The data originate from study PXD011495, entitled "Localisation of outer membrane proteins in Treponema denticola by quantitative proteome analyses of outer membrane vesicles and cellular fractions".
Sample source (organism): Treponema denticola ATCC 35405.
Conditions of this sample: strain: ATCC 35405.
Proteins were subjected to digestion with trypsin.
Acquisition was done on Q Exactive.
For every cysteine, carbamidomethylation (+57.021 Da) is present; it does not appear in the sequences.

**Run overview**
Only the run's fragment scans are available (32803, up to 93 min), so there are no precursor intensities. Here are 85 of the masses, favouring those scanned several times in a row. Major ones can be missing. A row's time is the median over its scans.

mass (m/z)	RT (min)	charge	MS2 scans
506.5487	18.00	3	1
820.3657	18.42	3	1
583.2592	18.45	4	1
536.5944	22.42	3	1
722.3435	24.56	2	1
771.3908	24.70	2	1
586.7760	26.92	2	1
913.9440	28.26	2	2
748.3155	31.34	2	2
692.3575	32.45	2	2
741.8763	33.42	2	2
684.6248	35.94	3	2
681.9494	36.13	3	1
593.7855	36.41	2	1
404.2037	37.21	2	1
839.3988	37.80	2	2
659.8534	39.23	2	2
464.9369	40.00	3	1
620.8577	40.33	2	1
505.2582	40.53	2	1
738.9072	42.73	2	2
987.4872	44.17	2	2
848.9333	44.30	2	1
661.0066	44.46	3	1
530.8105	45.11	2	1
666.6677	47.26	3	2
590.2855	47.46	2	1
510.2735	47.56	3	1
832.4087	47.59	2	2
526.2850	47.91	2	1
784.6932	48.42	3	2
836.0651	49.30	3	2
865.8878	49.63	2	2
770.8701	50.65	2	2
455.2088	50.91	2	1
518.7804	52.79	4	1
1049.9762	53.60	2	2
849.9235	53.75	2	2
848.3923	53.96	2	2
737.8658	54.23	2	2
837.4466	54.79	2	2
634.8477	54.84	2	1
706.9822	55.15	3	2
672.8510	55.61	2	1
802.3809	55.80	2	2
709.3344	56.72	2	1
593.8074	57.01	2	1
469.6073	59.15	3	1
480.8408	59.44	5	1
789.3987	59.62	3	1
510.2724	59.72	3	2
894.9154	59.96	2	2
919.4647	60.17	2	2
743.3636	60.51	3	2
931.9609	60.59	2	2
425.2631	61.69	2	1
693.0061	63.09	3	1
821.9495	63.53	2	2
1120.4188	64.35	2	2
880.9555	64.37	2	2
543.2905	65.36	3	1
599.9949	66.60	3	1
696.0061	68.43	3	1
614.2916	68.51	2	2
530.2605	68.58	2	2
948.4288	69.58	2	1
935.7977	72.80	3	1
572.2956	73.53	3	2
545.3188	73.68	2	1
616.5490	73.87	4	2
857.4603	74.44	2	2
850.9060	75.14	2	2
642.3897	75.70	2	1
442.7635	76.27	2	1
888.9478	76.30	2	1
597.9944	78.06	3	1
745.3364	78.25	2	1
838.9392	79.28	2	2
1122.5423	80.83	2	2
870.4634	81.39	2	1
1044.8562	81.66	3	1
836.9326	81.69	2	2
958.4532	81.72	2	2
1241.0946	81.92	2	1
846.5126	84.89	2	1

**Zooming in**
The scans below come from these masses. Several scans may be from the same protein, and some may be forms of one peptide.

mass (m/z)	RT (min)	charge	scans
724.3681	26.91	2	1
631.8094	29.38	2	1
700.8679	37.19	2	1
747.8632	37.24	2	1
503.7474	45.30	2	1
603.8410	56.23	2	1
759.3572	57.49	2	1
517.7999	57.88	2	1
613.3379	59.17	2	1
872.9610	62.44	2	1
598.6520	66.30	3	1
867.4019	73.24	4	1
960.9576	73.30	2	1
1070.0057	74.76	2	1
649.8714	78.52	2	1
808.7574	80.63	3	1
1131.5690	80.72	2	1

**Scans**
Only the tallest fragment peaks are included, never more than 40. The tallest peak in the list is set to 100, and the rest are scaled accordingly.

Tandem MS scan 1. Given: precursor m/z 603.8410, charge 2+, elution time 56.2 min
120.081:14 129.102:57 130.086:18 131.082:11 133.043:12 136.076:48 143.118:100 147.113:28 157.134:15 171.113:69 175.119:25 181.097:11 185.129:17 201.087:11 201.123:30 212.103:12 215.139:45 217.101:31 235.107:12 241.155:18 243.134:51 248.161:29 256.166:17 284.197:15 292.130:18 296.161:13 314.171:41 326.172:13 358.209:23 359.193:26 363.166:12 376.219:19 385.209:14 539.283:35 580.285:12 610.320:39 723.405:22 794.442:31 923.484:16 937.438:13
Rank 1: AVLEAIAYQTK
Conf.: almost certain
Protein: Glycerol kinase (glpK, Q73LE9)
Annotated peaks: 143.118 (a2); 171.113 (b2); 129.102 (y1-H2O); 243.134 (int. LE); 136.076 (imm. Y); 215.139 (int. LE-CO); 314.171 (int. LEA); 610.320 (y5); 539.283 (y4); 794.442 (y7); 248.161 (y2); 147.113 (y1); 359.193 (y3-NH3); 358.209 (y3-H2O); 723.405 (y6); 376.219 (y3); 292.130 (int. YQ); 130.086 (y1-NH3); 256.166 (int. AIA); 185.129 (int. AI); 923.484 (y8); 157.134 (int. AI-CO); 284.197 (b3); 385.209 (int. EAIA); 296.161 (int. LEA-H2O); 235.107 (int. AY); 363.166 (int. AYQ); 201.087 (int. EA)

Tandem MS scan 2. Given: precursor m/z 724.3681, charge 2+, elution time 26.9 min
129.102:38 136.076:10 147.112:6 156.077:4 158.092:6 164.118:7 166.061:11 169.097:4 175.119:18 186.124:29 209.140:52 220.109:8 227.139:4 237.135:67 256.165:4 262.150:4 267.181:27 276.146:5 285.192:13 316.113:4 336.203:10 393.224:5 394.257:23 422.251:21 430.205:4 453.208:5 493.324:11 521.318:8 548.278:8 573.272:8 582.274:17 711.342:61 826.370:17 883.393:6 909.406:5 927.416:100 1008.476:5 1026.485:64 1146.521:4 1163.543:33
Rank 1: GKVHVTDYTNASR
Conf.: almost certain
Protein: Glycerol kinase (glpK, Q73LE9)
Annotated peaks: 927.416 (y8); 237.135 (int. VH); 1026.485 (y9); 711.342 (y6); 209.140 (int. VH-CO); 1163.543 (y10); 186.124 (b2); 267.181 (b3-H2O); 394.257 (a4); 422.251 (b4); 175.119 (y1); 826.370 (y7); 582.274 (y10(2+)); 285.192 (b3); 493.324 (a5); 336.203 (int. VHV); 136.076 (imm. Y); 548.278 (y5); 573.272 (y10-H2O(2+)); 521.318 (b5); 158.092 (y1-NH3); 1008.476 (y9-H2O); 909.406 (y8-H2O); 453.208 (int. HVTD); 262.150 (y2); 169.097 (b2-NH3); 430.205 (y4-NH3); 1146.521 (y10-NH3)

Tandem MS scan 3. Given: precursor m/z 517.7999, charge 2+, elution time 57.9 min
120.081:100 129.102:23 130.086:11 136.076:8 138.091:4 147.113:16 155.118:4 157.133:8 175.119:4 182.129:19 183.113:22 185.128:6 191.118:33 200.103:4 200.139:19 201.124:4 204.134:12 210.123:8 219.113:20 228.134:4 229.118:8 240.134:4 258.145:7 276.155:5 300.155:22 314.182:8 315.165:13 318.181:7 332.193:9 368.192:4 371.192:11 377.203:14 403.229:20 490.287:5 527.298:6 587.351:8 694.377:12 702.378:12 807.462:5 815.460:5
Rank 1: QVIGFITEK
Conf.: almost certain
Protein: Uncharacterized protein (TDE_0890, Q73PA9)
Annotated peaks: 120.081 (imm. F); 129.102 (y1-H2O); 200.139 (a2); 147.113 (y1); 377.203 (y3); 694.377 (y6); 130.086 (y1-NH3); 210.123 (b2-H2O); 258.145 (y2-H2O); 318.181 (int. IGF); 527.298 (b5-H2O); 490.287 (y4); 807.462 (y7); 276.155 (y2); 228.134 (b2)

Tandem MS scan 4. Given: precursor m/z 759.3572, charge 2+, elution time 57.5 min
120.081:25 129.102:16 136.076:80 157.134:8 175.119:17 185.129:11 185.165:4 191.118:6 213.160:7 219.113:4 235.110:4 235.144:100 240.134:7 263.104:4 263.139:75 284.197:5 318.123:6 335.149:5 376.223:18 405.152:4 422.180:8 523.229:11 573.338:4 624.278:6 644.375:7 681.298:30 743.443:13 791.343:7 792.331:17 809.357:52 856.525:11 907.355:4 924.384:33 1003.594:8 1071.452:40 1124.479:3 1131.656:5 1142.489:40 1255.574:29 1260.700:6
Rank 1: YVLAFDQGTTSCR
Conf.: almost certain
Protein: Glycerol kinase (glpK, Q73LE9)
Annotated peaks: 235.144 (a2); 136.076 (imm. Y); 263.139 (b2); 809.357 (y7); 1071.452 (y9); 1142.489 (y10); 924.384 (y8); 681.298 (y6); 1255.574 (y11); 120.081 (imm. F); 376.223 (b3); 792.331 (y7-NH3); 175.119 (y1); 185.129 (int. LA); 523.229 (y4); 157.134 (int. LA-CO); 422.180 (y3); 791.343 (y7-H2O); 213.160 (int. VL); 624.278 (y5); 191.118 (int. AF-CO); 318.123 (y2-NH3); 335.149 (y2); 284.197 (int. VLA); 185.165 (int. VL-CO); 263.104 (int. FD); 405.152 (y3-NH3); 907.355 (y8-NH3); 219.113 (int. AF); 1124.479 (y10-H2O)

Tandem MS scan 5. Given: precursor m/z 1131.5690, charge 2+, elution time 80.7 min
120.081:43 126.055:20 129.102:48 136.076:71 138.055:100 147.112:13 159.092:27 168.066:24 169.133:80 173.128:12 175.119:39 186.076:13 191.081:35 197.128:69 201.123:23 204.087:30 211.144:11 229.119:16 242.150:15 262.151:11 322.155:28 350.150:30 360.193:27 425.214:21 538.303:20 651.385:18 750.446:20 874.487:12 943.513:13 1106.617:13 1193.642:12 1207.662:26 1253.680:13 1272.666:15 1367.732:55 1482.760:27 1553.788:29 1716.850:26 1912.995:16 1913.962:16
Rank 1: YWPVYADGGFENIVLLYSR
Conf.: almost certain
Protein: Uncharacterized protein (TDE_0890, Q73PA9)
Annotated peaks: 169.133 (int. PV-CO); 136.076 (imm. Y); 197.128 (int. PV); 1367.732 (y12); 120.081 (imm. F); 175.119 (y1); 350.150 (b2); 1553.788 (y14); 322.155 (a2); 159.092 (imm. W); 360.193 (int. PVY); 1482.760 (y13); 1716.850 (y15); 425.214 (y3); 750.446 (y6); 538.303 (y4); 651.385 (y5); 1912.995 (y17); 1253.680 (y10); 1106.617 (y9); 262.151 (y2)

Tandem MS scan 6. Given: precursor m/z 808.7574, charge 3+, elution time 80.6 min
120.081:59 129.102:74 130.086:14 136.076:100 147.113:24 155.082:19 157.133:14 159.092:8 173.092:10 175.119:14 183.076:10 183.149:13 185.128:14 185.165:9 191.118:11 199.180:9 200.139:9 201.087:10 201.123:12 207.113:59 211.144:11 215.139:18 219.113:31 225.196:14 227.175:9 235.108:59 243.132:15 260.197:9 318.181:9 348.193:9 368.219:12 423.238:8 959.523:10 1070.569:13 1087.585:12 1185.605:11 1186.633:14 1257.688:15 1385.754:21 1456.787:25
Rank 1: YALEGSSFIAGAAVQWLRDELK
Conf.: highly likely
Protein: Glycerol kinase (glpK, Q73LE9)
Annotated peaks: 136.076 (imm. Y); 129.102 (y1-H2O); 235.108 (b2); 207.113 (a2); 120.081 (imm. F); 1456.787 (y13); 147.113 (y1); 1385.754 (y12); 215.139 (int. LE-CO); 1257.688 (y10); 243.132 (int. LE); 157.133 (int. AL-CO); 130.086 (y1-NH3); 185.128 (int. AL); 1070.569 (y8-NH3); 1087.585 (y8); 959.523 (y7); 348.193 (b3); 260.197 (y2); 159.092 (imm. W)

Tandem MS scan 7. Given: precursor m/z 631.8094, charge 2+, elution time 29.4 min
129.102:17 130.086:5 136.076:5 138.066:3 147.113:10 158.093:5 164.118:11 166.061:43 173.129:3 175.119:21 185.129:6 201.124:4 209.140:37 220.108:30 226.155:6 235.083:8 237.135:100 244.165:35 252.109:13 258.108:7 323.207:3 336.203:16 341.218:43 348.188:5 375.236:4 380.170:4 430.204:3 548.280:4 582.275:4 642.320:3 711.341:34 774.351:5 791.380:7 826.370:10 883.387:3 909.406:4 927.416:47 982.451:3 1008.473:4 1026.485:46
Relative to scan 2, this peptide measures about 185.12 Da lighter. The peaks in common include that scan's y1, y5, y6, y7, y8, y9 and y10(2+). Shifted by that mass: that scan's b4 to 237.135 (b2 here), b5 to 336.203 (b3 here).
Rank 1: VHVTDYTNASR
Conf.: almost certain
Protein: Glycerol kinase (glpK, Q73LE9)
Annotated peaks: 237.135 (b2); 927.416 (y8); 1026.485 (y9); 209.140 (a2); 711.341 (y6); 175.119 (y1); 336.203 (b3); 826.370 (y7); 158.093 (y1-NH3); 136.076 (imm. Y); 1008.473 (y9-H2O); 582.275 (y10(2+)); 548.280 (y5); 909.406 (y8-H2O); 201.124 (int. VT); 173.129 (int. VT-CO); 430.204 (y4-NH3)

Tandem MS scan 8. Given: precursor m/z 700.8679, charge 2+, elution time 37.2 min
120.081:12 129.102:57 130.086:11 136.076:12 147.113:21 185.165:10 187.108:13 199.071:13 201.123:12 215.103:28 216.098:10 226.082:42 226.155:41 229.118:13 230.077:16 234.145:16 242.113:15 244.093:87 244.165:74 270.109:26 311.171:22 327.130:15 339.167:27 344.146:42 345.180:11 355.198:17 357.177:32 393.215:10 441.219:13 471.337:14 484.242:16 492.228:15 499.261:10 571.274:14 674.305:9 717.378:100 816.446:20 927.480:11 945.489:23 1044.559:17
Rank 1: ENLVEVPKEESK
Conf.: almost certain
Protein: Uncharacterized protein (TDE_0890, Q73PA9)
Annotated peaks: 717.378 (y6); 244.093 (b2); 129.102 (y1-H2O); 226.082 (b2-H2O); 226.155 (int. PK); 357.177 (b3); 339.167 (b3-H2O); 945.489 (y8); 147.113 (y1); 816.446 (y7); 355.198 (int. PKE); 1044.559 (y9); 484.242 (int. PKEE); 234.145 (y2); 492.228 (y4); 571.274 (int. PKEES); 229.118 (int. VE); 201.123 (int. VE-CO); 130.086 (y1-NH3); 927.480 (y8-H2O); 345.180 (y3-H2O); 216.098 (a2)

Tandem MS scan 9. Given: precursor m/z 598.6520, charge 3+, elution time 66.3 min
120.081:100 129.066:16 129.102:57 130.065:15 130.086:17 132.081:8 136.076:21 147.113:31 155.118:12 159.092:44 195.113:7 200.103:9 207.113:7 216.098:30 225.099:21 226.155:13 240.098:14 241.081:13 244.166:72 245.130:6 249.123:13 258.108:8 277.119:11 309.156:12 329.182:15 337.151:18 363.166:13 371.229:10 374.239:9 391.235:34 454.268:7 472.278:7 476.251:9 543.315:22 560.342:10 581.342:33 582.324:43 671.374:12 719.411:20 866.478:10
Rank 1: KIETAQQEFSQIFPK
Conf.: almost certain
Protein: Glycerol kinase (glpK, Q73LE9)
Annotated peaks: 120.081 (imm. F); 244.166 (y2); 129.102 (y1-H2O); 391.235 (y3); 147.113 (y1); 216.098 (int. SQ); 543.315 (b5); 719.411 (y6); 130.086 (y1-NH3); 329.182 (int. SQI); 240.098 (int. QE-H2O); 226.155 (y2-H2O); 363.166 (int. FSQ); 249.123 (int. EF-CO); 671.374 (b6); 277.119 (int. EF); 371.229 (b3); 866.478 (y7); 476.251 (int. FSQI); 200.103 (int. AQ); 258.108 (int. QE); 454.268 (b4-H2O); 472.278 (b4); 245.130 (int. FP)

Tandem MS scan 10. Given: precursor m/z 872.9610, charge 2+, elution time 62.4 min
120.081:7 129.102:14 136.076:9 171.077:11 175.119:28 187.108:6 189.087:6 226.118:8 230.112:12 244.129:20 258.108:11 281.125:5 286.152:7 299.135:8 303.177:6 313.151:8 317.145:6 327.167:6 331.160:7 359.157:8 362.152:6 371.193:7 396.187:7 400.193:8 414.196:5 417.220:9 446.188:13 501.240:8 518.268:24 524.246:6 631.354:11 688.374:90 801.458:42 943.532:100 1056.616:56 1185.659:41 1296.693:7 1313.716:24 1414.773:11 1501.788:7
Rank 1: SGVSTQEIAAIGITNQR
Conf.: almost certain
Protein: Glycerol kinase (glpK, Q73LE9)
Annotated peaks: 943.532 (y9); 688.374 (y6); 1056.616 (y10); 801.458 (y7); 1185.659 (y11); 175.119 (y1); 1313.716 (y12); 518.268 (y4); 244.129 (b3); 446.188 (int. STQE); 230.112 (int. TQ); 171.077 (int. ST-H2O); 258.108 (int. QE); 631.354 (y5); 1414.773 (y13); 417.220 (y3); 359.157 (int. TQE); 313.151 (b4-H2O); 226.118 (b3-H2O); 299.135 (int. STQ-H2O); 400.193 (y3-NH3); 501.240 (y4-NH3); 1501.788 (y14); 1296.693 (y12-NH3); 286.152 (y2-NH3); 371.193 (int. QEI); 331.160 (b4); 303.177 (y2); 189.087 (int. ST); 317.145 (int. STQ); 187.108 (int. VS); 414.196 (b5-H2O)

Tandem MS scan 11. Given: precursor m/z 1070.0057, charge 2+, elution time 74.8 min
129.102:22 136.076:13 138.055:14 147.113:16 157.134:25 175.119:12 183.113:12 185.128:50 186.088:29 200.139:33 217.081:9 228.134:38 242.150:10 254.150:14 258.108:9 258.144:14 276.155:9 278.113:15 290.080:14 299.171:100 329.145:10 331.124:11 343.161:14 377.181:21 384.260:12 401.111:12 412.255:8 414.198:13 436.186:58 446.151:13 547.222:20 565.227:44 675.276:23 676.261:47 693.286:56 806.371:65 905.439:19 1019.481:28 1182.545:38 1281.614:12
Rank 1: IANLDTNDVYNVIQECEK selected as M+1
Conf.: highly likely
Lower-ranked matches: IANLDTN[+0.9840]DVYNVIQECEK (less likely)
Protein: Uncharacterized protein (TDE_0890, Q73PA9)
Annotated peaks, assuming the first: 299.171 (b3); 806.371 (y6); 436.186 (y3); 693.286 (y5); 185.128 (b2); 676.261 (y5-NH3); 565.227 (y4); 228.134 (int. NL); 1182.545 (y9); 200.139 (int. NL-CO); 186.088 (int. AN); 1019.481 (y8); 157.134 (a2); 675.276 (y5-H2O); 129.102 (y1-H2O); 377.181 (int. VYN); 547.222 (y4-H2O); 905.439 (y7); 147.113 (y1); 278.113 (int. YN); 290.080 (int. EC); 258.144 (y2-H2O); 343.161 (int. NLD); 414.198 (int. ANLD); 446.151 (int. DTND); 136.076 (imm. Y); 384.260 (a4); 1281.614 (y10); 331.124 (int. DTN); 242.150 (int. IQ); 329.145 (int. NDV); 276.155 (y2); 258.108 (int. QE); 217.081 (int. DT); 412.255 (b4)

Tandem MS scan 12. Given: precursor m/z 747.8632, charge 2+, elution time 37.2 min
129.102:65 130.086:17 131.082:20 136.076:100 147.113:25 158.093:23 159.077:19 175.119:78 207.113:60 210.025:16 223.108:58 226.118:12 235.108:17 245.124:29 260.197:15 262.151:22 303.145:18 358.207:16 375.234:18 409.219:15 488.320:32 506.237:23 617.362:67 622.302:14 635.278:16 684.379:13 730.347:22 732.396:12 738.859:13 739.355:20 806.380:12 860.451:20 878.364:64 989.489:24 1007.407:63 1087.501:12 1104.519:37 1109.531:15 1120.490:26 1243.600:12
Rank 1: AYRDEQDEILSR
Conf.: almost certain
Protein: Uncharacterized protein (TDE_0890, Q73PA9)
Annotated peaks: 136.076 (imm. Y); 175.119 (y1); 617.362 (y5); 878.364 (b7); 1007.407 (b8); 207.113 (a2); 1104.519 (y9); 488.320 (y4); 245.124 (y2-NH3); 1120.490 (b9); 989.489 (y8); 158.093 (y1-NH3); 506.237 (b4); 262.151 (y2); 860.451 (y7); 739.355 (precursor-NH3(2+)); 375.234 (y3); 235.108 (b2); 635.278 (b5); 358.207 (y3-NH3); 622.302 (y10-NH3(2+)); 738.859 (precursor-H2O(2+)); 732.396 (y6); 1243.600 (y10-NH3)

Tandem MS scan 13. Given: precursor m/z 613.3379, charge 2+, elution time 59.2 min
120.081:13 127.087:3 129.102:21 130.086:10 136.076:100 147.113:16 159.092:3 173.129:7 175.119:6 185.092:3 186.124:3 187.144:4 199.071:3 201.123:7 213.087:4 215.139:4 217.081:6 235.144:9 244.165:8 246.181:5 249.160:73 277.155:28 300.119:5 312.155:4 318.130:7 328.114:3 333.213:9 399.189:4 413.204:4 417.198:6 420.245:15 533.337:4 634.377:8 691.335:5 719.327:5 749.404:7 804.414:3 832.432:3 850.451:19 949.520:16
Rank 1: LYVTDTLSSVK
Conf.: almost certain
Protein: Uncharacterized protein (TDE_0890, Q73PA9)
Annotated peaks: 136.076 (imm. Y); 249.160 (a2); 277.155 (b2); 129.102 (y1-H2O); 850.451 (y8); 147.113 (y1); 949.520 (y9); 420.245 (y4); 130.086 (y1-NH3); 333.213 (y3); 634.377 (y6); 201.123 (int. VT); 173.129 (int. VT-CO); 749.404 (y7); 318.130 (int. TDT); 417.198 (int. VTDT); 217.081 (int. TD); 300.119 (int. TDT-H2O); 246.181 (y2); 215.139 (int. TL); 187.144 (int. TL-CO); 199.071 (int. TD-H2O)

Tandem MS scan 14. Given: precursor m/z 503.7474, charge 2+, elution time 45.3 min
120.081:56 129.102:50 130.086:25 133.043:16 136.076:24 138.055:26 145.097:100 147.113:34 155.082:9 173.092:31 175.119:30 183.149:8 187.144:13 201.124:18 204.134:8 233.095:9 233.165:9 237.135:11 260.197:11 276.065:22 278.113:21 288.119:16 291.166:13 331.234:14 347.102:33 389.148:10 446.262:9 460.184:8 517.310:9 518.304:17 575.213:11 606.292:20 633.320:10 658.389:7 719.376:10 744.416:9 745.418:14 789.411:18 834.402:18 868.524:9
Rank 1: TADICDALK
Conf.: almost certain
Protein: Glycerol kinase (glpK, Q73LE9)
Annotated peaks: 145.097 (a2); 129.102 (y1-H2O); 147.113 (y1); 347.102 (int. CDA); 173.092 (b2); 130.086 (y1-NH3); 606.292 (y5); 834.402 (y7); 133.043 (imm. C(cam)); 288.119 (b3); 331.234 (y3); 260.197 (y2); 389.148 (int. DIC); 719.376 (y6); 155.082 (b2-H2O); 446.262 (y4); 460.184 (int. ADIC)

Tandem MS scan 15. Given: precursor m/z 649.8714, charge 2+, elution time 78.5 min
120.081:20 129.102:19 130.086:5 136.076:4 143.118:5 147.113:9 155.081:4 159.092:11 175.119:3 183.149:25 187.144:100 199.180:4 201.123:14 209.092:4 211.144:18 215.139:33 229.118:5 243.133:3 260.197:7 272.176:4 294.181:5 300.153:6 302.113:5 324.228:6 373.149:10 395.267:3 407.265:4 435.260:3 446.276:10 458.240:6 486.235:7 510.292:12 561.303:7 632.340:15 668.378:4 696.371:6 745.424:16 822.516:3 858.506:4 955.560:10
Rank 1: TLEPIIADWIK
Conf.: almost certain
Protein: Uncharacterized protein (TDE_0890, Q73PA9)
Annotated peaks: 187.144 (a2); 215.139 (b2); 183.149 (int. PI-CO); 129.102 (y1-H2O); 211.144 (int. PI); 745.424 (y6); 632.340 (y5); 510.292 (int. PIIAD); 159.092 (imm. W); 373.149 (int. ADW); 446.276 (y3); 955.560 (y8); 147.113 (y1); 486.235 (int. IADW); 561.303 (y4); 260.197 (y2); 324.228 (int. PII); 696.371 (int. PIIADW); 300.153 (int. IAD); 302.113 (int. DW); 130.086 (y1-NH3); 858.506 (y7); 243.133 (int. LE); 395.267 (int. PIIA)

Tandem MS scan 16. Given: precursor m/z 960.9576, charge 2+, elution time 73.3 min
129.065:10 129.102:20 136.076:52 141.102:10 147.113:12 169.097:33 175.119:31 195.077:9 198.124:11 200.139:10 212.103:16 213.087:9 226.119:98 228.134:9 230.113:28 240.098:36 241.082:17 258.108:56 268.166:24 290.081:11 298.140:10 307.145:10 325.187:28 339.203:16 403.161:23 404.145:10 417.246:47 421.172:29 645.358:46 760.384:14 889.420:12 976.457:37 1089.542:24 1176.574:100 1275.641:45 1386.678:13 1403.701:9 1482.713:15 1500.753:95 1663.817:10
Rank 1: QEYPQVSLSEDLDIER
Conf.: highly likely
Protein: Uncharacterized protein (TDE_0890, Q73PA9)
Annotated peaks: 1176.574 (y10); 226.119 (int. PQ); 1500.753 (y13); 258.108 (b2); 136.076 (imm. Y); 417.246 (y3); 645.358 (y5); 1275.641 (y11); 976.457 (y8); 240.098 (b2-H2O); 175.119 (y1); 421.172 (b3); 230.113 (a2); 325.187 (int. PQV); 1089.542 (y9); 403.161 (b3-H2O); 241.082 (b2-NH3); 760.384 (y6); 1386.678 (y12-NH3); 889.420 (y7); 198.124 (int. PQ-CO); 404.145 (b3-NH3); 1663.817 (y14); 200.139 (int. QV-CO); 1403.701 (y12); 228.134 (int. QV)

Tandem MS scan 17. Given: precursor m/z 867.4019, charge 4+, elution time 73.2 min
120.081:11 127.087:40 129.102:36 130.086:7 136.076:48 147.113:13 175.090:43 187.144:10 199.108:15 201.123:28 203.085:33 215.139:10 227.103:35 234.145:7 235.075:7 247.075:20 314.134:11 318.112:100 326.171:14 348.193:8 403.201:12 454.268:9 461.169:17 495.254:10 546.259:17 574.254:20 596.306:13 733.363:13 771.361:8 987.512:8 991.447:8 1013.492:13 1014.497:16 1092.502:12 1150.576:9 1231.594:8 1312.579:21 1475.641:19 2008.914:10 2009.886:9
Rank 1: AMDIPESM[+15.9949]LPEVKPSSYVYGYTEEHTFGGSK selected as M+1
Conf.: highly likely
Protein: Glycerol kinase (glpK, Q73LE9)
Annotated peaks: 318.112 (b3); 136.076 (imm. Y); 175.090 (a2); 129.102 (y1-H2O); 227.103 (int. PE); 203.085 (b2); 1312.579 (y12); 574.254 (int. PESM[+15.9949]L); 247.075 (int. MD); 1475.641 (y13); 461.169 (int. PESM[+15.9949]); 199.108 (int. PE-CO); 326.171 (int. DIP); 733.363 (y7); 596.306 (y6); 147.113 (y1); 1092.502 (y10); 314.134 (int. PES); 120.081 (imm. F); 495.254 (y5); 2008.914 (y18); 454.268 (int. PEVK); 991.447 (y9); 130.086 (y1-NH3); 235.075 (int. SM[+15.9949]); 234.145 (y2)

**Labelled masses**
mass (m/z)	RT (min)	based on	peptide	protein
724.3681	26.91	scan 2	GKVHVTDYTNASR	glpK
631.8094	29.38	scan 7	VHVTDYTNASR	glpK
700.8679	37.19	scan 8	ENLVEVPKEESK	Uncharacterized protein (Q73PA9)
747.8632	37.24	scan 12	AYRDEQDEILSR	Uncharacterized protein (Q73PA9)
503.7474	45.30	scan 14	TADICDALK	glpK
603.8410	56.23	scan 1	AVLEAIAYQTK	glpK
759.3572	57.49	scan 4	YVLAFDQGTTSCR	glpK
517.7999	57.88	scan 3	QVIGFITEK	Uncharacterized protein (Q73PA9)
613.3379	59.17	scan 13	LYVTDTLSSVK	Uncharacterized protein (Q73PA9)
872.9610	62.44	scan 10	SGVSTQEIAAIGITNQR	glpK
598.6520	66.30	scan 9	KIETAQQEFSQIFPK	glpK
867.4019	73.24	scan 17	AMDIPESM[+15.9949]LPEVKPSSYVYGYTEEHTFGGSK selected as M+1	glpK
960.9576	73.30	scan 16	QEYPQVSLSEDLDIER	Uncharacterized protein (Q73PA9)
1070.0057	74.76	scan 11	IANLDTNDVYNVIQECEK selected as M+1	Uncharacterized protein (Q73PA9)
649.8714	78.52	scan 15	TLEPIIADWIK	Uncharacterized protein (Q73PA9)
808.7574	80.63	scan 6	YALEGSSFIAGAAVQWLRDELK	glpK
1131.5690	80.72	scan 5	YWPVYADGGFENIVLLYSR	Uncharacterized protein (Q73PA9)

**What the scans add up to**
- Scans 1, 2, 4, 6, 7, 9, 10, 14 and 17: 9 peptides of Glycerol kinase (glpK, Q73LE9). These scans cover residues 4-16, 26-40, 66-82, 107-115, 175-187, 205-235, 299-320 and 378-388 of its 496 residues.
- Scans 3, 5, 8, 11, 12, 13, 15 and 16: 8 peptides of Uncharacterized protein (TDE_0890, Q73PA9). These scans cover residues 13-28, 94-120, 162-184, 233-251, 415-426 and 530-540 of its 544 residues.